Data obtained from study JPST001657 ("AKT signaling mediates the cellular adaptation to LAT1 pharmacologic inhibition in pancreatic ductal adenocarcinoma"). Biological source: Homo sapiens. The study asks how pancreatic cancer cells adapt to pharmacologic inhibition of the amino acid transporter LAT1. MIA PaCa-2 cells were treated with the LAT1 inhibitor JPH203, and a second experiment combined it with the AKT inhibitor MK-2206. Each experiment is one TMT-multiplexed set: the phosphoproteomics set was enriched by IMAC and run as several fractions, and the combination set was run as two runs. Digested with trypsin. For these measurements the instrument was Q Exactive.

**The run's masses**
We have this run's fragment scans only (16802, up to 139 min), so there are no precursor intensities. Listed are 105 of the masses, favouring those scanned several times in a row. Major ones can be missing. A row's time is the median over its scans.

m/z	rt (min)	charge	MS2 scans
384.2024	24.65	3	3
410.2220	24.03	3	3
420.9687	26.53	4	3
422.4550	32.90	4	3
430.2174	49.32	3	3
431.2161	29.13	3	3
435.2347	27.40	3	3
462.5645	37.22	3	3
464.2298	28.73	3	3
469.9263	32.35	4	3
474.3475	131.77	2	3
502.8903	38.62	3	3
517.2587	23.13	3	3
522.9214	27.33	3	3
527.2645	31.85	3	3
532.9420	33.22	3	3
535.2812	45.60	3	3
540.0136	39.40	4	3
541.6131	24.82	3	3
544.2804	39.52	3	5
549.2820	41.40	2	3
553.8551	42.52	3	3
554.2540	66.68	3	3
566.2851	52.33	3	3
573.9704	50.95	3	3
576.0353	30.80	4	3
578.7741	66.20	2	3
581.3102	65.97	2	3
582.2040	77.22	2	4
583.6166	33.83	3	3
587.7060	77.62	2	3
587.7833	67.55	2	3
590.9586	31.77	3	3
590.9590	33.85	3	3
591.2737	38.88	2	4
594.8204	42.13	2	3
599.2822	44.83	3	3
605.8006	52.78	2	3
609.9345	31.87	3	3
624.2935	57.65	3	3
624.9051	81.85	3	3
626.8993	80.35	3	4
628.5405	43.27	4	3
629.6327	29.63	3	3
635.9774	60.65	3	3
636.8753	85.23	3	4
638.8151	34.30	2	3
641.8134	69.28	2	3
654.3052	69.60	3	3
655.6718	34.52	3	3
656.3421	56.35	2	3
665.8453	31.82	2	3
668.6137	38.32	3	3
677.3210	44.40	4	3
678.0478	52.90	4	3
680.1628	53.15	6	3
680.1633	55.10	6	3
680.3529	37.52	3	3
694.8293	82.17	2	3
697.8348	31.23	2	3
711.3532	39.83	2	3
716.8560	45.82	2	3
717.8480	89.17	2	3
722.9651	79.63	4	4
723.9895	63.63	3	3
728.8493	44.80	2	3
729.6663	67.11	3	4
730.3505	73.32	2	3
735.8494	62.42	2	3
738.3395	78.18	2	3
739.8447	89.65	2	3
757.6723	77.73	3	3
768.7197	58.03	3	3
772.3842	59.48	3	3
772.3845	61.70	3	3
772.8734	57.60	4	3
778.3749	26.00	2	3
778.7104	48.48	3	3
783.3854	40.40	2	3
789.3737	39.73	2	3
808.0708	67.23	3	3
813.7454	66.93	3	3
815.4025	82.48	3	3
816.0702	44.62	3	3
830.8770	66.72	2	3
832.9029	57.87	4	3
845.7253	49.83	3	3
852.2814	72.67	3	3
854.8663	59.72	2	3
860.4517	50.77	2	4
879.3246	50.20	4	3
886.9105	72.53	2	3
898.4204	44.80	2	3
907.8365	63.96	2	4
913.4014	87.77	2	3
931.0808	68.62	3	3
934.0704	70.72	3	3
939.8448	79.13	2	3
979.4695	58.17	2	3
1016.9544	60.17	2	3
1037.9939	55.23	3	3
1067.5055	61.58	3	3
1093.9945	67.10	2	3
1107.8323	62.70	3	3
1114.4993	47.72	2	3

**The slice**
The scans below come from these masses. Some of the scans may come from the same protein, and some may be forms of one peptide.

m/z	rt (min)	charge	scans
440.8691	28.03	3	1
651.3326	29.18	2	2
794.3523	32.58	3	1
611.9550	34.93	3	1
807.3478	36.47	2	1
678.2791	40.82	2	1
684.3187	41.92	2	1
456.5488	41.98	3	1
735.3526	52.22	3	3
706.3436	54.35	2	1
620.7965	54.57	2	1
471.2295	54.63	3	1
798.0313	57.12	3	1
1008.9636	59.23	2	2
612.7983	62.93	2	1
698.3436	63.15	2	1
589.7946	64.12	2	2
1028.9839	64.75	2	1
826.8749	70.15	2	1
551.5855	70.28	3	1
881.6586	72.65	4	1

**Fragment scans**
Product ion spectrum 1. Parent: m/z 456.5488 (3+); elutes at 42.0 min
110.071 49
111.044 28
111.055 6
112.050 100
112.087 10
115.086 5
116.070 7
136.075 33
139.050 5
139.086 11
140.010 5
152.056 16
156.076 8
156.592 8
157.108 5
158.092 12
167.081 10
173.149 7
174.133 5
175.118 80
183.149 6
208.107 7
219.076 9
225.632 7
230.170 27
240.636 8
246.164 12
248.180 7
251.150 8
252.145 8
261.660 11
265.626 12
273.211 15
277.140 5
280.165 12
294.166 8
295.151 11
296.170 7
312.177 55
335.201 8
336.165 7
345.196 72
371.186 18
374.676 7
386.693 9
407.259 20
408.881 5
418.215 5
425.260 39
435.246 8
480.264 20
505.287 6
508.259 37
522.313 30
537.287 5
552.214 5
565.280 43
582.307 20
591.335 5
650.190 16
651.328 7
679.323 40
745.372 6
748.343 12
Candidates:
1. (tmt)-DYGNS(ph)PLHR [firm]
Source protein: Polypyrimidine tract-binding protein 1 (PTBP1, P26599)
Fragment ions:
110.071 49 imm H
111.044 28 none
111.055 6 none
112.050 100 none
112.087 10 imm R-NH3
115.086 5 none
116.070 7 none
136.075 33 imm Y
139.050 5 none
139.086 11 none
140.010 5 none
152.056 16 none
156.076 8 none
156.592 8 y(2)++
157.108 5 y(1)-H2O
158.092 12 y(1)-NH3
167.081 10 none
173.149 7 none
174.133 5 none
175.118 80 y(1)
183.149 6 none
208.107 7 none
219.076 9 none
225.632 7 none
230.170 27 intact tag
240.636 8 none
246.164 12 none
248.180 7 none
251.150 8 internal LH
252.145 8 none
261.660 11 y(4)++
265.626 12 none
273.211 15 none
277.140 5 none
280.165 12 none
294.166 8 y(2)-H2O
295.151 11 y(2)-NH3
296.170 7 y(5)-H3PO4++
312.177 55 y(2)
335.201 8 none
336.165 7 none
345.196 72 b(1)
371.186 18 none
374.676 7 none
386.693 9 none
407.259 20 none
408.881 5 none
418.215 5 none
425.260 39 y(3)
435.246 8 none
480.264 20 a(2)
505.287 6 y(4)-NH3
508.259 37 b(2)
522.313 30 y(4)
537.287 5 a(3)
552.214 5 none
565.280 43 b(3)
582.307 20 none
591.335 5 y(5)-H3PO4
650.190 16 none
651.328 7 a(4)
679.323 40 b(4)
745.372 6 none
748.343 12 b(5)-H3PO4

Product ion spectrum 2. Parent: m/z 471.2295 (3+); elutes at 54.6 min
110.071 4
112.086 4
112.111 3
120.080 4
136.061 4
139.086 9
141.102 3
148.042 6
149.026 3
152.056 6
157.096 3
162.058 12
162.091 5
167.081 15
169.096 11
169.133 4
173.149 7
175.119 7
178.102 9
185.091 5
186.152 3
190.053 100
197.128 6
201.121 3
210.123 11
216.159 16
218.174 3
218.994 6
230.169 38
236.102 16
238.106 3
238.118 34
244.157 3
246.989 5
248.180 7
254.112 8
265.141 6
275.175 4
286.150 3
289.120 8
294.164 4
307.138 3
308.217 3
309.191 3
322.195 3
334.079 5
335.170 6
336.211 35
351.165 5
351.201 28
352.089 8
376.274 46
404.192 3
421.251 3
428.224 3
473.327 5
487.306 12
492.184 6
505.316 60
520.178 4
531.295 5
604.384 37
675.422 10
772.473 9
Candidates:
1. (ac)-M(ox)VPSS(ph)PAVEK(tmt) [good]
2. (ac)-M(ox)VPS(ph)SPAVEK(tmt) [speculative]
The doubt is over which residue is modified.
Source protein: Reduced folate transporter (SLC19A1, P41440)
Fragment ions for the first candidate:
110.071 4 none
112.086 4 none
112.111 3 none
120.080 4 none
136.061 4 none
139.086 9 none
141.102 3 internal PA-CO
148.042 6 none
149.026 3 none
152.056 6 none
157.096 3 internal PS-CO
162.058 12 a(1)
162.091 5 none
167.081 15 internal PS-H2O
169.096 11 internal PA
169.133 4 internal VP-CO
173.149 7 none
175.119 7 none
178.102 9 none
185.091 5 internal PS
186.152 3 none
190.053 100 b(1)
197.128 6 internal VP
201.121 3 none
210.123 11 none
216.159 16 none
218.174 3 none
218.994 6 none
230.169 38 intact tag
236.102 16 none
238.106 3 none
238.118 34 none
244.157 3 y(2)-H2O++
246.989 5 none
248.180 7 none
254.112 8 none
265.141 6 none
275.175 4 none
286.150 3 none
289.120 8 b(2)
294.164 4 none
307.138 3 none
308.217 3 none
309.191 3 none
322.195 3 none
334.079 5 internal PSS(ph)-H2O
335.170 6 none
336.211 35 none
351.165 5 none
351.201 28 none
352.089 8 internal PSS(ph)
376.274 46 y(1)
404.192 3 none
421.251 3 y(6)-H3PO4++
428.224 3 none
473.327 5 none
487.306 12 y(2)-H2O
492.184 6 none
505.316 60 y(2)
520.178 4 internal PSS(ph)PA
531.295 5 none
604.384 37 y(3)
675.422 10 y(4)
772.473 9 y(5)

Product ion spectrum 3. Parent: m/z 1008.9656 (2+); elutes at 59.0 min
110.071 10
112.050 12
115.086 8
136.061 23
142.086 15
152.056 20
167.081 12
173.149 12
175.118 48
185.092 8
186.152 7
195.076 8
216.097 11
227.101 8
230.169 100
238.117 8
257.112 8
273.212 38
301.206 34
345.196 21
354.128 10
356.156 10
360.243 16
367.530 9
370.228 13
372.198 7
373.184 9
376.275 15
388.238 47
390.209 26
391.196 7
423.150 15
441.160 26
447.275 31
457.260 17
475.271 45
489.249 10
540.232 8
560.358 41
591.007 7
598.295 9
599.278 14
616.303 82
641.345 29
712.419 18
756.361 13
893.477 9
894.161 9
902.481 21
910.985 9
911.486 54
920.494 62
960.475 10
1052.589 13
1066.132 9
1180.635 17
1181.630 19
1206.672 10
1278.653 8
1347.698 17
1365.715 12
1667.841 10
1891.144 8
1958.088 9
Candidates:
1. (tmt)-ASSPS(ph)PLTIGT(ph)PESQR [good]
Source protein: mRNA-decapping enzyme 1A (DCP1A, Q9NPI6)
Fragment ions:
110.071 10 none
112.050 12 none
115.086 8 none
136.061 23 none
142.086 15 none
152.056 20 none
167.081 12 none
173.149 12 none
175.118 48 y(1)
185.092 8 none
186.152 7 none
195.076 8 none
216.097 11 none
227.101 8 none
230.169 100 intact tag
238.117 8 none
257.112 8 none
273.212 38 a(1)
301.206 34 b(1)
345.196 21 none
354.128 10 none
356.156 10 none
360.243 16 a(2)
367.530 9 none
370.228 13 b(2)-H2O
372.198 7 y(3)-H2O
373.184 9 y(3)-NH3
376.275 15 none
388.238 47 b(2)
390.209 26 y(3)
391.196 7 none
423.150 15 none
441.160 26 none
447.275 31 a(3)
457.260 17 b(3)-H2O
475.271 45 b(3)
489.249 10 none
540.232 8 none
560.358 41 none
591.007 7 none
598.295 9 y(5)-H2O
599.278 14 y(5)-NH3
616.303 82 y(5)
641.345 29 b(5)-H3PO4
712.419 18 none
756.361 13 y(7)-H3PO4
893.477 9 none
894.161 9 none
902.481 21 none
910.985 9 none
911.486 54 none
920.494 62 none
960.475 10 none
1052.589 13 none
1066.132 9 none
1180.635 17 y(11)-H3PO4
1181.630 19 y(11)-H3PO4 isotope
1206.672 10 none
1278.653 8 none
1347.698 17 none
1365.715 12 none
1667.841 10 none
1891.144 8 none
1958.088 9 none

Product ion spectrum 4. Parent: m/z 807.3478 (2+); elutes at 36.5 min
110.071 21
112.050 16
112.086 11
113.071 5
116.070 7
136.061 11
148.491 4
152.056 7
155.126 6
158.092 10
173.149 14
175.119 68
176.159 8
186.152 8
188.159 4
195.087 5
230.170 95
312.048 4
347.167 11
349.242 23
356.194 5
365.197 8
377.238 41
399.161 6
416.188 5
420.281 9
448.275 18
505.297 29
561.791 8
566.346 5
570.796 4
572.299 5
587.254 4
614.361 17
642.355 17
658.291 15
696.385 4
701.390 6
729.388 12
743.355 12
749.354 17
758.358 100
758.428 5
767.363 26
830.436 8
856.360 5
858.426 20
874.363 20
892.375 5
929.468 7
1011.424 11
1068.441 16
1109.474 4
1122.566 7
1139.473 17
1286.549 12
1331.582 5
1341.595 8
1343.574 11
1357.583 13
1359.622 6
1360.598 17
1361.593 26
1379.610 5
Candidates:
1. (tmt)-FAGHSEAGGGS(ph)GDR [firm]
Source protein: Serine/threonine-protein kinase PAK 4 (PAK4, O96013)
Fragment ions:
110.071 21 imm H
112.050 16 none
112.086 11 imm R-NH3
113.071 5 none
116.070 7 none
136.061 11 none
148.491 4 none
152.056 7 none
155.126 6 none
158.092 10 y(1)-NH3
173.149 14 none
175.119 68 y(1)
176.159 8 none
186.152 8 none
188.159 4 none
195.087 5 internal GH
230.170 95 intact tag
312.048 4 none
347.167 11 y(3)
349.242 23 a(1)
356.194 5 none
365.197 8 none
377.238 41 b(1)
399.161 6 none
416.188 5 y(4)-H3PO4
420.281 9 a(2)
448.275 18 b(2)
505.297 29 b(3)
561.791 8 none
566.346 5 none
570.796 4 none
572.299 5 none
587.254 4 y(7)-H3PO4
614.361 17 a(4)
642.355 17 b(4)
658.291 15 y(8)-H3PO4
696.385 4 none
701.390 6 a(5)
729.388 12 b(5)
743.355 12 none
749.354 17 none
758.358 100 precursor-H3PO4++
758.428 5 none
767.363 26 none
830.436 8 a(6)
856.360 5 none
858.426 20 b(6)
874.363 20 y(10)-H3PO4
892.375 5 none
929.468 7 b(7)
1011.424 11 y(11)-H3PO4
1068.441 16 y(12)-H3PO4
1109.474 4 none
1122.566 7 none
1139.473 17 y(13)-H3PO4
1286.549 12 none
1331.582 5 none
1341.595 8 b(13)-H3PO4
1343.574 11 none
1357.583 13 none
1359.622 6 none
1360.598 17 none
1361.593 26 none
1379.610 5 none

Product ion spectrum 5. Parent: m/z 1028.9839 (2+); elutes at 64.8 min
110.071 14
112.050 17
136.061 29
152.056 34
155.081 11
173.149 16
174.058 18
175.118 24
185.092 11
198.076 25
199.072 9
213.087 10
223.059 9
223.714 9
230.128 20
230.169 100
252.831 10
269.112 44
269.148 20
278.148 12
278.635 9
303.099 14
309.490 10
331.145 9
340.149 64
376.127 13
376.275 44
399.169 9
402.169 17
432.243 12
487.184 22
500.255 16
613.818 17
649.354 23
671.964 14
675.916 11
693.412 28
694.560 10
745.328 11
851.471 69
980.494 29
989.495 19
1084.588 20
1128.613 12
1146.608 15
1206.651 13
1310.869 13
Candidates:
1. (ac)-MEVEAAEARS(ph)PAPGYK(tmt) [good]
Source protein: Zinc finger protein 668 (ZNF668, Q96K58)
Fragment ions:
110.071 14 none
112.050 17 none
136.061 29 none
152.056 34 none
155.081 11 none
173.149 16 none
174.058 18 b(1)
175.118 24 none
185.092 11 none
198.076 25 none
199.072 9 none
213.087 10 none
223.059 9 none
223.714 9 none
230.128 20 none
230.169 100 intact tag
252.831 10 none
269.112 44 none
269.148 20 none
278.148 12 none
278.635 9 none
303.099 14 b(2)
309.490 10 none
331.145 9 none
340.149 64 none
376.127 13 none
376.275 44 y(1)
399.169 9 none
402.169 17 b(3)
432.243 12 none
487.184 22 none
500.255 16 none
613.818 17 none
649.354 23 none
671.964 14 none
675.916 11 none
693.412 28 y(4)
694.560 10 none
745.328 11 none
851.471 69 none
980.494 29 none
989.495 19 none
1084.588 20 none
1128.613 12 none
1146.608 15 none
1206.651 13 none
1310.869 13 none

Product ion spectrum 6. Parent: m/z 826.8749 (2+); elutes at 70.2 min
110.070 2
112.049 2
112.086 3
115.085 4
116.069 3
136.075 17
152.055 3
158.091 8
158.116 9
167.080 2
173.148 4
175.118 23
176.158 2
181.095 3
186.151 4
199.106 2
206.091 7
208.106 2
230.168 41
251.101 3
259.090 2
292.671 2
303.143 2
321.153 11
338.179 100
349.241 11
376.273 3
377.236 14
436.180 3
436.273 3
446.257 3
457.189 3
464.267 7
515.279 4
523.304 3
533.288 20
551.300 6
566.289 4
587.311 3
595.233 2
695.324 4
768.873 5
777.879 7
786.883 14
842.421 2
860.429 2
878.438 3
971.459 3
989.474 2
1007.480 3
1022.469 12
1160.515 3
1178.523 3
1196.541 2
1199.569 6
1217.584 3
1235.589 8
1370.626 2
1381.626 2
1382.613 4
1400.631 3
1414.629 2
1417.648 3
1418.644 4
Candidates:
1. (tmt)-FSS(ph)PTEELDYR [good]
Source protein: Transforming acidic coiled-coil-containing protein 2 (TACC2, O95359)
Fragment ions:
110.070 2 none
112.049 2 none
112.086 3 imm R-NH3
115.085 4 none
116.069 3 none
136.075 17 imm Y
152.055 3 none
158.091 8 y(1)-NH3
158.116 9 none
167.080 2 none
173.148 4 none
175.118 23 y(1)
176.158 2 none
181.095 3 internal PT-H2O
186.151 4 none
199.106 2 internal PT
206.091 7 none
208.106 2 none
230.168 41 intact tag
251.101 3 none
259.090 2 internal EE
292.671 2 none
303.143 2 none
321.153 11 y(2)-NH3
338.179 100 y(2)
349.241 11 a(1)
376.273 3 none
377.236 14 b(1)
436.180 3 y(3)-NH3
436.273 3 a(2)
446.257 3 b(2)-H2O
457.189 3 internal PTEE
464.267 7 b(2)
515.279 4 none
523.304 3 none
533.288 20 b(3)-H3PO4
551.300 6 none
566.289 4 y(4)
587.311 3 none
595.233 2 y(9)++
695.324 4 y(5)
768.873 5 none
777.879 7 precursor-H3PO4++
786.883 14 none
842.421 2 none
860.429 2 b(6)-H3PO4
878.438 3 none
971.459 3 none
989.474 2 b(7)-H3PO4
1007.480 3 none
1022.469 12 y(8)
1160.515 3 none
1178.523 3 y(10)-H3PO4
1196.541 2 none
1199.569 6 none
1217.584 3 b(9)-H3PO4
1235.589 8 none
1370.626 2 none
1381.626 2 none
1382.613 4 none
1400.631 3 none
1414.629 2 none
1417.648 3 none
1418.644 4 none

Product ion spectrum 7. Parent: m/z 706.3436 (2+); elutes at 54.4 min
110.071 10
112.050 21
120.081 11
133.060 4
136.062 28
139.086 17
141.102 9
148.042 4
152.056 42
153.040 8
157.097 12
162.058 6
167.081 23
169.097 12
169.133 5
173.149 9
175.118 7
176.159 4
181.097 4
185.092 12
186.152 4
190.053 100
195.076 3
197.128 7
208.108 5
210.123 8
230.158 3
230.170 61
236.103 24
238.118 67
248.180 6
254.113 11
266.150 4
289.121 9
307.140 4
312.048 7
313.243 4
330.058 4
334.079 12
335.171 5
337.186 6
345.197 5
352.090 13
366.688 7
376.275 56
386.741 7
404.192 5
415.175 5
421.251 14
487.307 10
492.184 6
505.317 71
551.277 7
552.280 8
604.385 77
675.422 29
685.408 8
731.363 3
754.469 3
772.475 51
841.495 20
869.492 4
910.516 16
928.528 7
The same neutral mass as scan 2, at another charge and at about the same time. Shared peaks include scan 2's b(1), b(2), y(1), y(2), y(3), y(4) and y(5).
Candidates:
1. (ac)-M(ox)VPSS(ph)PAVEK(tmt) [firm]
Source protein: Reduced folate transporter (SLC19A1, P41440)
Fragment ions:
110.071 10 none
112.050 21 none
120.081 11 none
133.060 4 none
136.062 28 none
139.086 17 none
141.102 9 internal PA-CO
148.042 4 none
152.056 42 none
153.040 8 none
157.097 12 internal PS-CO
162.058 6 a(1)
167.081 23 internal PS-H2O
169.097 12 internal PA
169.133 5 internal VP-CO
173.149 9 none
175.118 7 none
176.159 4 none
181.097 4 none
185.092 12 internal PS
186.152 4 none
190.053 100 b(1)
195.076 3 none
197.128 7 internal VP
208.108 5 none
210.123 8 none
230.158 3 none
230.170 61 intact tag
236.103 24 none
238.118 67 none
248.180 6 none
254.113 11 none
266.150 4 none
289.121 9 b(2)
307.140 4 none
312.048 7 none
313.243 4 none
330.058 4 none
334.079 12 internal PSS(ph)-H2O
335.171 5 none
337.186 6 none
345.197 5 none
352.090 13 internal PSS(ph)
366.688 7 none
376.275 56 y(1)
386.741 7 y(5)++
404.192 5 none
415.175 5 none
421.251 14 y(6)-H3PO4++
487.307 10 y(2)-H2O
492.184 6 none
505.317 71 y(2)
551.277 7 none
552.280 8 none
604.385 77 y(3)
675.422 29 y(4)
685.408 8 none
731.363 3 none
754.469 3 y(5)-H2O
772.475 51 y(5)
841.495 20 y(6)-H3PO4
869.492 4 none
910.516 16 none
928.528 7 y(7)-H3PO4

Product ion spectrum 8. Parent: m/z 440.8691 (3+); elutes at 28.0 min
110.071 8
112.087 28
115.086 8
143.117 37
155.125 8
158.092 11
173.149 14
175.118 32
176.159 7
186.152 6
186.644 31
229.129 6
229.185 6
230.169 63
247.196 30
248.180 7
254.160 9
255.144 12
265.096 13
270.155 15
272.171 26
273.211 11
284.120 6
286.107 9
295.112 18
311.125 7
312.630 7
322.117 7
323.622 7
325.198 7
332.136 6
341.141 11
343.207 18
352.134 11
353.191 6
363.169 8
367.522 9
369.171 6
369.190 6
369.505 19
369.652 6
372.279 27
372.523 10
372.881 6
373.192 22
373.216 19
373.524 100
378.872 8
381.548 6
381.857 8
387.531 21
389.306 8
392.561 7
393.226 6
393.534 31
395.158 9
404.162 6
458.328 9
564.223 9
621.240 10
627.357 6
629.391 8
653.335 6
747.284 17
Candidates: no confident match

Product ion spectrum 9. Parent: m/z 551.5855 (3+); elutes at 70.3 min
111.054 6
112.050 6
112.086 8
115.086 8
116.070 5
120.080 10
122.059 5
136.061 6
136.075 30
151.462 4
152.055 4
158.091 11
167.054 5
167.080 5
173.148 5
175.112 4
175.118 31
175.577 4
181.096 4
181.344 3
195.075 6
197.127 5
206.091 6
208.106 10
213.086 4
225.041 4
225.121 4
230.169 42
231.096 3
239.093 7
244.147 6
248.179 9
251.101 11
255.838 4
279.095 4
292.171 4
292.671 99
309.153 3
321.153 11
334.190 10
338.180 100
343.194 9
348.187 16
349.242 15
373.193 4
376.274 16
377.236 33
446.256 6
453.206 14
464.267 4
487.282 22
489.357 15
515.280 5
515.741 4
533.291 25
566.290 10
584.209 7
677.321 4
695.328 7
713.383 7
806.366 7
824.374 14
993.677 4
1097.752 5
The same neutral mass as scan 6, at another charge and at about the same time. The peaks in common include scan 6's b(1), b(2), y(1), y(2), y(4) and y(5).
Candidates:
1. (tmt)-FSS(ph)PTEELDYR [good]
2. (tmt)-FSSPT(ph)EELDYR [speculative]
The doubt is over which residue is modified.
Source protein: Transforming acidic coiled-coil-containing protein 2 (TACC2, O95359)
Fragment ions for the first candidate:
111.054 6 none
112.050 6 none
112.086 8 imm R-NH3
115.086 8 none
116.070 5 none
120.080 10 imm F
122.059 5 none
136.061 6 none
136.075 30 imm Y
151.462 4 none
152.055 4 none
158.091 11 y(1)-NH3
167.054 5 none
167.080 5 none
173.148 5 none
175.112 4 none
175.118 31 y(1)
175.577 4 none
181.096 4 none
181.344 3 none
195.075 6 none
197.127 5 none
206.091 6 none
208.106 10 none
213.086 4 internal TE-H2O
225.041 4 none
225.121 4 none
230.169 42 intact tag
231.096 3 internal TE
239.093 7 none
244.147 6 none
248.179 9 none
251.101 11 internal DY-CO
255.838 4 none
279.095 4 internal DY
292.171 4 none
292.671 99 none
309.153 3 none
321.153 11 y(2)-NH3
334.190 10 none
338.180 100 y(2)
343.194 9 none
348.187 16 none
349.242 15 a(1)
373.193 4 none
376.274 16 none
377.236 33 b(1)
446.256 6 b(2)-H2O
453.206 14 y(3)
464.267 4 b(2)
487.282 22 none
489.357 15 none
515.280 5 none
515.741 4 none
533.291 25 b(3)-H3PO4
566.290 10 y(4)
584.209 7 none
677.321 4 y(5)-H2O
695.328 7 y(5)
713.383 7 none
806.366 7 y(6)-H2O
824.374 14 y(6)
993.677 4 none
1097.752 5 none

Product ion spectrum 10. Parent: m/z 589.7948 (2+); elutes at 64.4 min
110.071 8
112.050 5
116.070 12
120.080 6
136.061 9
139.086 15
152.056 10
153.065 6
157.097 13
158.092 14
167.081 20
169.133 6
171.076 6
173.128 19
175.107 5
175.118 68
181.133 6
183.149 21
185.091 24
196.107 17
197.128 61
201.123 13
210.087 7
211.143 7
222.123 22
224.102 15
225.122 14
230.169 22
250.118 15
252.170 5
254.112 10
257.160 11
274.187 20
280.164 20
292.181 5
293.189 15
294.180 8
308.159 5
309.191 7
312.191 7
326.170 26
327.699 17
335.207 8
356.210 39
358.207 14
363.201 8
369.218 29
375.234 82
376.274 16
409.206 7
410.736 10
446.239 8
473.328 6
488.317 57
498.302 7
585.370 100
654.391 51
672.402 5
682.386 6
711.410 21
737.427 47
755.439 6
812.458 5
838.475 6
Candidates: not identified

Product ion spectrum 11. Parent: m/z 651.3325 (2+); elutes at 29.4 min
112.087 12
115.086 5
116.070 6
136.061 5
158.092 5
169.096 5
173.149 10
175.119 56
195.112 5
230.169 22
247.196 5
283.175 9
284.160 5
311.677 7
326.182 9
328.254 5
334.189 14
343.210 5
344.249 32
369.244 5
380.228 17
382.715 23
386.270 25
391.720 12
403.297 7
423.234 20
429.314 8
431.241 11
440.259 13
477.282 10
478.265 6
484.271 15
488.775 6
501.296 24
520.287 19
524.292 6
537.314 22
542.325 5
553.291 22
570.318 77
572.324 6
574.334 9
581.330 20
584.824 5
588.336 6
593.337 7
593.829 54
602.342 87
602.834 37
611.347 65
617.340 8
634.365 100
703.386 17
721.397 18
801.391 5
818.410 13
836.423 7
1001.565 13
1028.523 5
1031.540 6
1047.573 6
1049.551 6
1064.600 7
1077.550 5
Candidates:
1. (tmt)-RDS(ph)PPPPAR [firm]
Source protein: Serine/threonine-protein kinase PAK 4 (PAK4, O96013)
Fragment ions:
112.087 12 imm R-NH3
115.086 5 none
116.070 6 none
136.061 5 none
158.092 5 y(1)-NH3
169.096 5 internal PA
173.149 10 none
175.119 56 y(1)
195.112 5 internal PP
230.169 22 intact tag
247.196 5 none
283.175 9 none
284.160 5 none
311.677 7 none
326.182 9 y(3)-NH3
328.254 5 none
334.189 14 b(4)-H3PO4++
343.210 5 y(3)
344.249 32 none
369.244 5 none
380.228 17 none
382.715 23 b(5)-H3PO4++
386.270 25 b(1)
391.720 12 none
403.297 7 none
423.234 20 y(4)-NH3
429.314 8 none
431.241 11 b(6)-H3PO4++
440.259 13 y(4)
477.282 10 none
478.265 6 none
484.271 15 b(2)-NH3
488.775 6 none
501.296 24 b(2)
520.287 19 y(5)-NH3
524.292 6 none
537.314 22 y(5)
542.325 5 none
553.291 22 none
570.318 77 b(3)-H3PO4
572.324 6 none
574.334 9 none
581.330 20 none
584.824 5 none
588.336 6 none
593.337 7 none
593.829 54 none
602.342 87 precursor-H3PO4++
602.834 37 none
611.347 65 none
617.340 8 y(6)-NH3
634.365 100 y(6)
703.386 17 y(7)-H3PO4
721.397 18 none
801.391 5 none
818.410 13 y(8)-H3PO4
836.423 7 none
1001.565 13 none
1028.523 5 none
1031.540 6 none
1047.573 6 none
1049.551 6 none
1064.600 7 none
1077.550 5 none

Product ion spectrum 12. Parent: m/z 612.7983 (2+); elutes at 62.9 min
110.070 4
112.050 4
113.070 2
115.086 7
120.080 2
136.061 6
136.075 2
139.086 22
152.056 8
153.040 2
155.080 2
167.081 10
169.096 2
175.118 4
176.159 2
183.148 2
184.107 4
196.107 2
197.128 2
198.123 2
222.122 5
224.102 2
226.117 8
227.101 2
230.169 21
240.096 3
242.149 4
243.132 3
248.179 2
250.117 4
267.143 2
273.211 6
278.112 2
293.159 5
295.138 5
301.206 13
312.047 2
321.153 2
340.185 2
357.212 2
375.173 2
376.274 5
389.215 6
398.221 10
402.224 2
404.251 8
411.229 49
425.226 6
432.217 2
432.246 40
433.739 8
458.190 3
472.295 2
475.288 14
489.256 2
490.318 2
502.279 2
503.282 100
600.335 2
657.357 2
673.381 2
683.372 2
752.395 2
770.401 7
Candidates:
1. (tmt)-AMAPTS(ph)PQI [good]
2. (tmt)-AMAPT(ph)SPQI [speculative]
The doubt is over which residue is modified.
Source protein: Large ribosomal subunit protein bL9m (MRPL9, Q9BYD2)
Fragment ions for the first candidate:
110.070 4 none
112.050 4 none
113.070 2 none
115.086 7 none
120.080 2 none
136.061 6 none
136.075 2 none
139.086 22 none
152.056 8 none
153.040 2 none
155.080 2 none
167.081 10 none
169.096 2 internal AP
175.118 4 none
176.159 2 none
183.148 2 none
184.107 4 none
196.107 2 none
197.128 2 none
198.123 2 internal PQ-CO
222.122 5 none
224.102 2 none
226.117 8 internal PQ
227.101 2 none
230.169 21 intact tag
240.096 3 none
242.149 4 y(2)-H2O
243.132 3 y(2)-NH3
248.179 2 none
250.117 4 none
267.143 2 none
273.211 6 a(1)
278.112 2 none
293.159 5 none
295.138 5 none
301.206 13 b(1)
312.047 2 none
321.153 2 none
340.185 2 y(3)-NH3
357.212 2 y(3)
375.173 2 none
376.274 5 none
389.215 6 none
398.221 10 none
402.224 2 none
404.251 8 a(2)
411.229 49 none
425.226 6 none
432.217 2 none
432.246 40 b(2)
433.739 8 none
458.190 3 none
472.295 2 none
475.288 14 a(3)
489.256 2 none
490.318 2 none
502.279 2 none
503.282 100 b(3)
600.335 2 b(4)
657.357 2 none
673.381 2 none
683.372 2 b(5)-H2O
752.395 2 none
770.401 7 b(6)-H3PO4

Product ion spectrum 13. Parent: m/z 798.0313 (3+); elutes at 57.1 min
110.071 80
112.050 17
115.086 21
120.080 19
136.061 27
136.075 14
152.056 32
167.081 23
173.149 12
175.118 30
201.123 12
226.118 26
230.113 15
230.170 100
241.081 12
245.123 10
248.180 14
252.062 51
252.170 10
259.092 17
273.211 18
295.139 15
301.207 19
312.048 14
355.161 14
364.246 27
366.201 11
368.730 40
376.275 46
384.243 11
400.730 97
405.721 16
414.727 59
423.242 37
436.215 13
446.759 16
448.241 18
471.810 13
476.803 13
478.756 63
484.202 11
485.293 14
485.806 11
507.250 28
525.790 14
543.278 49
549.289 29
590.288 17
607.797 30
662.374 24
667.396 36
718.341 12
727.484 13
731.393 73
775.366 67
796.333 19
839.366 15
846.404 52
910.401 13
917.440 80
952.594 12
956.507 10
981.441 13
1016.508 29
Candidates:
1. (tmt)-AM(ox)TLS(ph)PQEEVAAGQM(ox)ASSSR [firm]
Source protein: Transforming acidic coiled-coil-containing protein 3 (TACC3, Q9Y6A5)
Fragment ions:
110.071 80 none
112.050 17 none
115.086 21 none
120.080 19 none
136.061 27 none
136.075 14 none
152.056 32 none
167.081 23 none
173.149 12 none
175.118 30 y(1)
201.123 12 none
226.118 26 none
230.113 15 none
230.170 100 intact tag
241.081 12 none
245.123 10 y(2)-NH3
248.180 14 none
252.062 51 none
252.170 10 none
259.092 17 none
273.211 18 a(1)
295.139 15 none
301.207 19 b(1)
312.048 14 none
355.161 14 none
364.246 27 none
366.201 11 none
368.730 40 none
376.275 46 none
384.243 11 b(2)-CH4SO
400.730 97 none
405.721 16 none
414.727 59 none
423.242 37 none
436.215 13 y(4)
446.759 16 none
448.241 18 b(2)
471.810 13 none
476.803 13 none
478.756 63 none
484.202 11 none
485.293 14 b(3)-CH4SO
485.806 11 none
507.250 28 y(5)
525.790 14 none
543.278 49 none
549.289 29 b(3)
590.288 17 y(6)-CH4SO
607.797 30 none
662.374 24 b(4)
667.396 36 none
718.341 12 none
727.484 13 none
731.393 73 b(5)-H3PO4
775.366 67 y(8)-CH4SO
796.333 19 none
839.366 15 y(8)
846.404 52 y(9)-CH4SO
910.401 13 y(9)
917.440 80 y(10)-CH4SO
952.594 12 none
956.507 10 b(7)-H3PO4
981.441 13 y(10)
1016.508 29 y(11)-CH4SO

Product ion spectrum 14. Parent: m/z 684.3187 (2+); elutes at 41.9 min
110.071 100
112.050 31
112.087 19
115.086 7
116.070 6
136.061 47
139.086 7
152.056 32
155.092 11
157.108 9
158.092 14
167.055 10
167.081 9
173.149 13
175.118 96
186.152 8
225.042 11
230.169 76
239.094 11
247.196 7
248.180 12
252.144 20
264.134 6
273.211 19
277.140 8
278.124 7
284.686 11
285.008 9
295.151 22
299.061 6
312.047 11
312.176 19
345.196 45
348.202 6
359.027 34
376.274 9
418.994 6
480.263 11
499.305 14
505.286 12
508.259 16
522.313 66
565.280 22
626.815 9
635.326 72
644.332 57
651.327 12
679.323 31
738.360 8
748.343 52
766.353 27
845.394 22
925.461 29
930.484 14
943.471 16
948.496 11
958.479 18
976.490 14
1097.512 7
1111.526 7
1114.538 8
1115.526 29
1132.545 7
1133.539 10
The same neutral mass as scan 1, at another charge and at about the same time. Recurring here: that scan's b(1), b(2), b(3), b(4), y(1), y(2) and y(4).
Candidates:
1. (tmt)-DYGNS(ph)PLHR [firm]
Source protein: Polypyrimidine tract-binding protein 1 (PTBP1, P26599)
Fragment ions:
110.071 100 imm H
112.050 31 none
112.087 19 imm R-NH3
115.086 7 none
116.070 6 none
136.061 47 none
139.086 7 none
152.056 32 none
155.092 11 none
157.108 9 y(1)-H2O
158.092 14 y(1)-NH3
167.055 10 none
167.081 9 none
173.149 13 none
175.118 96 y(1)
186.152 8 none
225.042 11 none
230.169 76 intact tag
239.094 11 none
247.196 7 none
248.180 12 none
252.144 20 none
264.134 6 none
273.211 19 none
277.140 8 none
278.124 7 none
284.686 11 none
285.008 9 none
295.151 22 y(2)-NH3
299.061 6 none
312.047 11 none
312.176 19 y(2)
345.196 45 b(1)
348.202 6 internal PLH
359.027 34 none
376.274 9 none
418.994 6 none
480.263 11 a(2)
499.305 14 none
505.286 12 y(4)-NH3
508.259 16 b(2)
522.313 66 y(4)
565.280 22 b(3)
626.815 9 none
635.326 72 precursor-H3PO4++
644.332 57 none
651.327 12 a(4)
679.323 31 b(4)
738.360 8 none
748.343 52 b(5)-H3PO4
766.353 27 none
845.394 22 b(6)-H3PO4
925.461 29 y(8)-H3PO4
930.484 14 none
943.471 16 none
948.496 11 none
958.479 18 b(7)-H3PO4
976.490 14 none
1097.512 7 none
1111.526 7 none
1114.538 8 none
1115.526 29 none
1132.545 7 none
1133.539 10 none

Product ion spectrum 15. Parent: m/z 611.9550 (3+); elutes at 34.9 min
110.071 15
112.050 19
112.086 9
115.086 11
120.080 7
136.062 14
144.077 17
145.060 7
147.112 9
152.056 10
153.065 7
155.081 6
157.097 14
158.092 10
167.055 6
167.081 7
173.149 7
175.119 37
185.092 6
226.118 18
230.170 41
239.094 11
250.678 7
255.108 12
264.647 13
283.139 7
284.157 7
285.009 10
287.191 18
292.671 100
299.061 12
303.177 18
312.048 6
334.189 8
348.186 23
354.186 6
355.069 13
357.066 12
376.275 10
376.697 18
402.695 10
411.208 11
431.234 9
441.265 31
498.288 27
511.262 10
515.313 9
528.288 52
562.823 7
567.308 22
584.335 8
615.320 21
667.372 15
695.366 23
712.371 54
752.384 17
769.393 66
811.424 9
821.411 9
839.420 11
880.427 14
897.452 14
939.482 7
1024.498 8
Candidates:
1. (tmt)-GPGGS(ph)QGSQGPSPQGAR [firm]
Source protein: Non-structural maintenance of chromosomes element 3 homolog (NSMCE3, Q96MG7)
Fragment ions:
110.071 15 none
112.050 19 none
112.086 9 imm R-NH3
115.086 11 none
120.080 7 none
136.062 14 none
144.077 17 none
145.060 7 internal GS
147.112 9 none
152.056 10 none
153.065 7 none
155.081 6 internal PG
157.097 14 internal PS-CO
158.092 10 y(1)-NH3
167.055 6 none
167.081 7 internal PS-H2O
173.149 7 none
175.119 37 y(1)
185.092 6 internal PS
226.118 18 internal PQ
230.170 41 intact tag
239.094 11 none
250.678 7 none
255.108 12 none
264.647 13 y(5)++
283.139 7 internal QGP
284.157 7 none
285.009 10 none
287.191 18 b(1)
292.671 100 none
299.061 12 none
303.177 18 y(3)
312.048 6 none
334.189 8 none
348.186 23 none
354.186 6 none
355.069 13 none
357.066 12 none
376.275 10 none
376.697 18 none
402.695 10 none
411.208 11 none
431.234 9 y(4)
441.265 31 b(3)
498.288 27 b(4)
511.262 10 y(5)-NH3
515.313 9 none
528.288 52 y(5)
562.823 7 none
567.308 22 b(5)-H3PO4
584.335 8 none
615.320 21 y(6)
667.372 15 none
695.366 23 b(6)-H3PO4
712.371 54 y(7)
752.384 17 b(7)-H3PO4
769.393 66 y(8)
811.424 9 none
821.411 9 none
839.420 11 b(8)-H3PO4
880.427 14 y(9)-NH3
897.452 14 y(9)
939.482 7 none
1024.498 8 b(10)-H3PO4

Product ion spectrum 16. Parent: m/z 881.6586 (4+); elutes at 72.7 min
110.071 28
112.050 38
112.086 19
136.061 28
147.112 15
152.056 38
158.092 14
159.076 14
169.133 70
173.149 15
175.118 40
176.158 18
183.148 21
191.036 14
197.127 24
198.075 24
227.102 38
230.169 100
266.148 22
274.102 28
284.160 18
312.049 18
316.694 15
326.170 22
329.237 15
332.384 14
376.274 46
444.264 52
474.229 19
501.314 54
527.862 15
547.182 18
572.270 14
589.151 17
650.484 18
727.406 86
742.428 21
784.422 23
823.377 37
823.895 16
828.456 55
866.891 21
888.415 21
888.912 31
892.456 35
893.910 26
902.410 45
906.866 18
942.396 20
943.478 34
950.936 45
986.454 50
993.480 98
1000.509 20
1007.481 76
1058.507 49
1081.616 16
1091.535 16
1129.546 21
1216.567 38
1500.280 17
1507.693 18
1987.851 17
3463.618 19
Candidates:
1. (tmt)-VDGET(ph)ASDSESRAESAPLPVSADDTPEVLNR [good]
2. (tmt)-VDGETAS(ph)DSESRAESAPLPVSADDTPEVLNR [speculative]
The doubt is over which residue is modified.
Source protein: Phosphatidate cytidylyltransferase 2 (CDS2, O95674)
Fragment ions for the first candidate:
110.071 28 none
112.050 38 none
112.086 19 imm R-NH3
136.061 28 none
147.112 15 none
152.056 38 none
158.092 14 y(1)-NH3
159.076 14 none
169.133 70 none
173.149 15 none
175.118 40 y(1)
176.158 18 none
183.148 21 none
191.036 14 none
197.127 24 none
198.075 24 none
227.102 38 none
230.169 100 intact tag
266.148 22 internal PVS-H2O
274.102 28 internal ASD
284.160 18 internal PVS
312.049 18 none
316.694 15 none
326.170 22 internal PEV
329.237 15 b(1)
332.384 14 none
376.274 46 none
444.264 52 b(2)
474.229 19 none
501.314 54 y(4)
527.862 15 none
547.182 18 none
572.270 14 none
589.151 17 none
650.484 18 none
727.406 86 y(6)
742.428 21 none
784.422 23 none
823.377 37 b(14)-H3PO4++
823.895 16 none
828.456 55 y(7)
866.891 21 b(15)-H3PO4++
888.415 21 none
888.912 31 none
892.456 35 none
893.910 26 none
902.410 45 b(16)-H3PO4++
906.866 18 b(15)-H2O++
942.396 20 b(16)-H2O++
943.478 34 y(8)
950.936 45 b(17)-H3PO4++
986.454 50 b(8)-H3PO4
993.480 98 none
1000.509 20 none
1007.481 76 b(18)-H3PO4++
1058.507 49 y(9)
1081.616 16 none
1091.535 16 none
1129.546 21 y(10)
1216.567 38 y(11)
1500.280 17 none
1507.693 18 none
1987.851 17 none
3463.618 19 none

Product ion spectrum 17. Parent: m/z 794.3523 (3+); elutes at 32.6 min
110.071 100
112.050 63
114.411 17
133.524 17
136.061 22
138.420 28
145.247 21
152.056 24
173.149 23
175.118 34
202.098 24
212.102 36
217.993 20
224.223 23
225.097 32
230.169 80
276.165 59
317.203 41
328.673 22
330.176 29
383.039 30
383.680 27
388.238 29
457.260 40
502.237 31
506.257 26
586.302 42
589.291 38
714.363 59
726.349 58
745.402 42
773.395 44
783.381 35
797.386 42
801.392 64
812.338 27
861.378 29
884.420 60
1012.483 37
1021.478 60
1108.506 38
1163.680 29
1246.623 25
Candidates:
1. (tmt)-SAS(ph)EQSPNVSHSAHM(ox)TETR [firm]
Source protein: Transcription factor HIVEP3 (HIVEP3, Q5T1R4)
Fragment ions:
110.071 100 imm H
112.050 63 none
114.411 17 none
133.524 17 none
136.061 22 none
138.420 28 none
145.247 21 none
152.056 24 none
173.149 23 none
175.118 34 y(1)
202.098 24 none
212.102 36 none
217.993 20 none
224.223 23 none
225.097 32 none
230.169 80 intact tag
276.165 59 y(2)
317.203 41 b(1)
328.673 22 none
330.176 29 none
383.039 30 none
383.680 27 none
388.238 29 b(2)
457.260 40 b(3)-H3PO4
502.237 31 none
506.257 26 y(4)
586.302 42 b(4)-H3PO4
589.291 38 y(5)-CH4SO
714.363 59 b(5)-H3PO4
726.349 58 y(6)-CH4SO
745.402 42 none
773.395 44 none
783.381 35 none
797.386 42 y(7)-CH4SO
801.392 64 b(6)-H3PO4
812.338 27 b(5)
861.378 29 y(7)
884.420 60 y(8)-CH4SO
1012.483 37 b(8)-H3PO4
1021.478 60 y(9)-CH4SO
1108.506 38 y(10)-CH4SO
1163.680 29 none
1246.623 25 none

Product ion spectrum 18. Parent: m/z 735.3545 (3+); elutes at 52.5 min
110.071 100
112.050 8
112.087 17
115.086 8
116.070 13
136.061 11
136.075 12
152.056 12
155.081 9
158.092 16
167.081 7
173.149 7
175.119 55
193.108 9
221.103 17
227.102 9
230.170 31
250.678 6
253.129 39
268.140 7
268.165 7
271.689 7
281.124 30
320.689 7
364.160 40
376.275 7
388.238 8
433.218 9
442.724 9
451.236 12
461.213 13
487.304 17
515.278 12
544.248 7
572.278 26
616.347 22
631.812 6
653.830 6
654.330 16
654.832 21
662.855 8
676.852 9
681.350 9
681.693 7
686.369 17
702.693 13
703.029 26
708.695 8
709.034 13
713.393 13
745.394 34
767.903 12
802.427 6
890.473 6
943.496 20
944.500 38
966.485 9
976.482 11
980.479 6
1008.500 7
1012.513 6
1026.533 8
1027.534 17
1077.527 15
Candidates:
1. (tmt)-GTVEEQRPPELS(ph)PGAGDR [firm]
Source protein: Leucine-rich repeat and calponin homology domain-containing protein 4 (LRCH4, O75427)
Fragment ions:
110.071 100 none
112.050 8 none
112.087 17 imm R-NH3
115.086 8 none
116.070 13 none
136.061 11 none
136.075 12 none
152.056 12 none
155.081 9 none
158.092 16 y(1)-NH3
167.081 7 none
173.149 7 none
175.119 55 y(1)
193.108 9 none
221.103 17 none
227.102 9 none
230.170 31 intact tag
250.678 6 none
253.129 39 none
268.140 7 none
268.165 7 none
271.689 7 none
281.124 30 none
320.689 7 none
364.160 40 none
376.275 7 none
388.238 8 b(2)
433.218 9 none
442.724 9 none
451.236 12 none
461.213 13 none
487.304 17 b(3)
515.278 12 b(7)++
544.248 7 none
572.278 26 y(6)
616.347 22 b(4)
631.812 6 none
653.830 6 none
654.330 16 none
654.832 21 none
662.855 8 none
676.852 9 b(10)++
681.350 9 y(13)-H3PO4++
681.693 7 none
686.369 17 none
702.693 13 precursor-H3PO4+++
703.029 26 precursor-H3PO4+++ isotope
708.695 8 none
709.034 13 none
713.393 13 none
745.394 34 b(5)
767.903 12 b(12)-H3PO4++
802.427 6 none
890.473 6 none
943.496 20 none
944.500 38 none
966.485 9 b(17)-H3PO4++
976.482 11 none
980.479 6 y(10)-H3PO4
1008.500 7 none
1012.513 6 none
1026.533 8 none
1027.534 17 none
1077.527 15 y(11)-H3PO4

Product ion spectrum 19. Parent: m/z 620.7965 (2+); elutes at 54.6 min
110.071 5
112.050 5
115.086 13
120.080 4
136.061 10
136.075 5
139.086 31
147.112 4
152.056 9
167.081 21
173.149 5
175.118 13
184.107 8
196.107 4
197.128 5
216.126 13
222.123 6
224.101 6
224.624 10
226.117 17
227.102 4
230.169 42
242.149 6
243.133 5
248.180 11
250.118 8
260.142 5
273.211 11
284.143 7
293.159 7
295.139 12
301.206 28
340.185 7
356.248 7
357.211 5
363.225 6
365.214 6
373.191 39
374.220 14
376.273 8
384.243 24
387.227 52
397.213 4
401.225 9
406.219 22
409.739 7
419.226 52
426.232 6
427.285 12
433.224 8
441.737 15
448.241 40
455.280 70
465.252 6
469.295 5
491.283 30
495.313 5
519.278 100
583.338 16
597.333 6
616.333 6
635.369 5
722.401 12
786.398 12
Relative to scan 12, this peptide measures about 16.00 Da heavier. Recurring here: that scan's b(1) and y(3). Moved by the same mass: scan 12's b(2) to 448.241, b(3) to 519.278, b(4) to 616.333.
Candidates:
1. (tmt)-AM(ox)APTS(ph)PQI [good]
2. (tmt)-AM(ox)APT(ph)SPQI [speculative]
The doubt is over which residue is modified.
Source protein: Large ribosomal subunit protein bL9m (MRPL9, Q9BYD2)
Fragment ions for the first candidate:
110.071 5 none
112.050 5 none
115.086 13 none
120.080 4 none
136.061 10 none
136.075 5 none
139.086 31 none
147.112 4 none
152.056 9 none
167.081 21 none
173.149 5 none
175.118 13 none
184.107 8 none
196.107 4 none
197.128 5 none
216.126 13 none
222.123 6 none
224.101 6 none
224.624 10 none
226.117 17 none
227.102 4 none
230.169 42 intact tag
242.149 6 y(2)-H2O
243.133 5 y(2)-NH3
248.180 11 none
250.118 8 none
260.142 5 none
273.211 11 a(1)
284.143 7 none
293.159 7 none
295.139 12 none
301.206 28 b(1)
340.185 7 y(3)-NH3
356.248 7 none
357.211 5 y(3)
363.225 6 none
365.214 6 none
373.191 39 none
374.220 14 none
376.273 8 none
384.243 24 b(2)-CH4SO
387.227 52 none
397.213 4 none
401.225 9 none
406.219 22 none
409.739 7 none
419.226 52 none
426.232 6 y(4)-H3PO4
427.285 12 none
433.224 8 none
441.737 15 none
448.241 40 b(2)
455.280 70 b(3)-CH4SO
465.252 6 none
469.295 5 none
491.283 30 a(3)
495.313 5 none
519.278 100 b(3)
583.338 16 none
597.333 6 none
616.333 6 b(4)
635.369 5 none
722.401 12 none
786.398 12 b(6)-H3PO4

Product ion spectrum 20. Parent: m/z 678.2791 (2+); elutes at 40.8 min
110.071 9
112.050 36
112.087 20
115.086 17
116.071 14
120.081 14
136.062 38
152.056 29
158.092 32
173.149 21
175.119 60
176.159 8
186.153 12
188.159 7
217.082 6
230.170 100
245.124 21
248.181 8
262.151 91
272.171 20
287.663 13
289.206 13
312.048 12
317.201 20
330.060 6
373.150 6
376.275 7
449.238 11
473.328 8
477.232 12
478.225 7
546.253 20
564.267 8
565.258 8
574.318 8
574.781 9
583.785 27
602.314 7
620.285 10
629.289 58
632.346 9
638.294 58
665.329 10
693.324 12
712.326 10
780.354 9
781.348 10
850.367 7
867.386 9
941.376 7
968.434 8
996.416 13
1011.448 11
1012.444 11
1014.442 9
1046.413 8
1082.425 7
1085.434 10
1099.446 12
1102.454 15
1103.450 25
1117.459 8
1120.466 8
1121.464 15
Candidates:
1. (tmt)-SC(cam)S(ph)FSSESR [good]
Source protein: DENN domain-containing protein 4C (DENND4C, Q5VZ89)
Fragment ions:
110.071 9 none
112.050 36 none
112.087 20 imm R-NH3
115.086 17 none
116.071 14 none
120.081 14 imm F
136.062 38 none
152.056 29 none
158.092 32 y(1)-NH3
173.149 21 none
175.119 60 y(1)
176.159 8 none
186.153 12 none
188.159 7 none
217.082 6 none
230.170 100 intact tag
245.124 21 y(2)-NH3
248.181 8 none
262.151 91 y(2)
272.171 20 none
287.663 13 none
289.206 13 a(1)
312.048 12 none
317.201 20 b(1)
330.060 6 none
373.150 6 none
376.275 7 none
449.238 11 a(2)
473.328 8 none
477.232 12 b(2)
478.225 7 y(4)
546.253 20 b(3)-H3PO4
564.267 8 none
565.258 8 y(5)
574.318 8 none
574.781 9 none
583.785 27 none
602.314 7 none
620.285 10 none
629.289 58 precursor-H3PO4++
632.346 9 none
638.294 58 none
665.329 10 none
693.324 12 b(4)-H3PO4
712.326 10 y(6)
780.354 9 b(5)-H3PO4
781.348 10 y(7)-H3PO4
850.367 7 none
867.386 9 b(6)-H3PO4
941.376 7 y(8)-H3PO4
968.434 8 none
996.416 13 none
1011.448 11 none
1012.444 11 none
1014.442 9 none
1046.413 8 none
1082.425 7 none
1085.434 10 none
1099.446 12 none
1102.454 15 none
1103.450 25 none
1117.459 8 none
1120.466 8 none
1121.464 15 none

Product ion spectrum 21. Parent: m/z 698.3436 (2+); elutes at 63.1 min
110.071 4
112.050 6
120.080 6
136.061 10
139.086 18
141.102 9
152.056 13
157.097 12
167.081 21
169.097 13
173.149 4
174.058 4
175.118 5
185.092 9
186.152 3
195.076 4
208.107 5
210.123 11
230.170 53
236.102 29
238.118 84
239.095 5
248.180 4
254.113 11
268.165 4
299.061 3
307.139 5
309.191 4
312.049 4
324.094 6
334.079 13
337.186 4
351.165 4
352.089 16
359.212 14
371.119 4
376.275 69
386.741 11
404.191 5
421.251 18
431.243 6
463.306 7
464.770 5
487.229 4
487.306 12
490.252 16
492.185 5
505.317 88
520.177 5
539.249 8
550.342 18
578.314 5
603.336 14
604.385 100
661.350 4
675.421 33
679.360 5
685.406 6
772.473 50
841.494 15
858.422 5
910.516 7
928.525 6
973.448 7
Against scan 2, the neutral mass is about 15.99 Da lighter. Shared peaks include scan 2's y(1), y(2), y(3), y(4) and y(5). Shifted by that mass: scan 2's b(1) to 174.058.
Candidates:
1. (ac)-MVPSS(ph)PAVEK(tmt) [firm]
Source protein: Reduced folate transporter (SLC19A1, P41440)
Fragment ions:
110.071 4 none
112.050 6 none
120.080 6 none
136.061 10 none
139.086 18 none
141.102 9 internal PA-CO
152.056 13 none
157.097 12 internal PS-CO
167.081 21 internal PS-H2O
169.097 13 internal PA
173.149 4 none
174.058 4 b(1)
175.118 5 none
185.092 9 internal PS
186.152 3 none
195.076 4 none
208.107 5 none
210.123 11 none
230.170 53 intact tag
236.102 29 none
238.118 84 none
239.095 5 none
248.180 4 none
254.113 11 none
268.165 4 internal PAV
299.061 3 none
307.139 5 none
309.191 4 none
312.049 4 none
324.094 6 none
334.079 13 internal PSS(ph)-H2O
337.186 4 none
351.165 4 none
352.089 16 internal PSS(ph)
359.212 14 none
371.119 4 none
376.275 69 y(1)
386.741 11 y(5)++
404.191 5 none
421.251 18 y(6)-H3PO4++
431.243 6 none
463.306 7 none
464.770 5 y(7)-H3PO4++
487.229 4 none
487.306 12 y(2)-H2O
490.252 16 none
492.185 5 none
505.317 88 y(2)
520.177 5 internal PSS(ph)PA
539.249 8 none
550.342 18 none
578.314 5 none
603.336 14 none
604.385 100 y(3)
661.350 4 none
675.421 33 y(4)
679.360 5 none
685.406 6 none
772.473 50 y(5)
841.494 15 y(6)-H3PO4
858.422 5 none
910.516 7 none
928.525 6 y(7)-H3PO4
973.448 7 none

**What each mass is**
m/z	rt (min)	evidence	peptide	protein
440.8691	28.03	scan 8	unknown	-
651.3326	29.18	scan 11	(tmt)-RDS(ph)PPPPAR	PAK4
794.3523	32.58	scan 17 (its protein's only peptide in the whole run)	(tmt)-SAS(ph)EQSPNVSHSAHM(ox)TETR	HIVEP3 (rests on one peptide)
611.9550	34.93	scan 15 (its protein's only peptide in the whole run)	(tmt)-GPGGS(ph)QGSQGPSPQGAR	NSMCE3 (rests on one peptide)
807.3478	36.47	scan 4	(tmt)-FAGHSEAGGGS(ph)GDR	PAK4
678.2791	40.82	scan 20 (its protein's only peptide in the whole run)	(tmt)-SC(cam)S(ph)FSSESR	DENND4C (rests on one peptide)
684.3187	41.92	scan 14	(tmt)-DYGNS(ph)PLHR	PTBP1
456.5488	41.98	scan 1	(tmt)-DYGNS(ph)PLHR	PTBP1
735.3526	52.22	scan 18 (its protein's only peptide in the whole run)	(tmt)-GTVEEQRPPELS(ph)PGAGDR	LRCH4 (rests on one peptide)
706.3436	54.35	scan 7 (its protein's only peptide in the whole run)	(ac)-M(ox)VPSS(ph)PAVEK(tmt)	SLC19A1 (rests on one peptide)
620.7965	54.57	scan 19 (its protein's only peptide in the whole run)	(tmt)-AM(ox)APTS(ph)PQI (site uncertain)	MRPL9 (rests on one peptide)
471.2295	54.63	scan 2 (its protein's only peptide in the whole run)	(ac)-M(ox)VPSS(ph)PAVEK(tmt) (site uncertain)	SLC19A1 (rests on one peptide)
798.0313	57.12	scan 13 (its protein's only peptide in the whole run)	(tmt)-AM(ox)TLS(ph)PQEEVAAGQM(ox)ASSSR	TACC3 (rests on one peptide)
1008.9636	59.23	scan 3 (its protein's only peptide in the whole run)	(tmt)-ASSPS(ph)PLTIGT(ph)PESQR	DCP1A (rests on one peptide)
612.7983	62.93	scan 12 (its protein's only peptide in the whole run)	(tmt)-AMAPTS(ph)PQI (site uncertain)	MRPL9 (rests on one peptide)
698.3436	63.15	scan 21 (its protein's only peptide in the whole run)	(ac)-MVPSS(ph)PAVEK(tmt)	SLC19A1 (rests on one peptide)
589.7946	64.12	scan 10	unknown	-
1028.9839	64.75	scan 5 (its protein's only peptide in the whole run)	(ac)-MEVEAAEARS(ph)PAPGYK(tmt)	ZNF668 (rests on one peptide)
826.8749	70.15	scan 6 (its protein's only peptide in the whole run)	(tmt)-FSS(ph)PTEELDYR	TACC2 (rests on one peptide)
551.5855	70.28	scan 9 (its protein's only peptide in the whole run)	(tmt)-FSS(ph)PTEELDYR (site uncertain)	TACC2 (rests on one peptide)
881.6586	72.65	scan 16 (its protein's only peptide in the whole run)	(tmt)-VDGET(ph)ASDSESRAESAPLPVSADDTPEVLNR (site uncertain)	CDS2 (rests on one peptide)

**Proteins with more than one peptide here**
- Scans 4 and 11: 2 peptides of Serine/threonine-protein kinase PAK 4 (PAK4, O96013). These scans cover residues 102-110 and 138-151 of its 591 residues.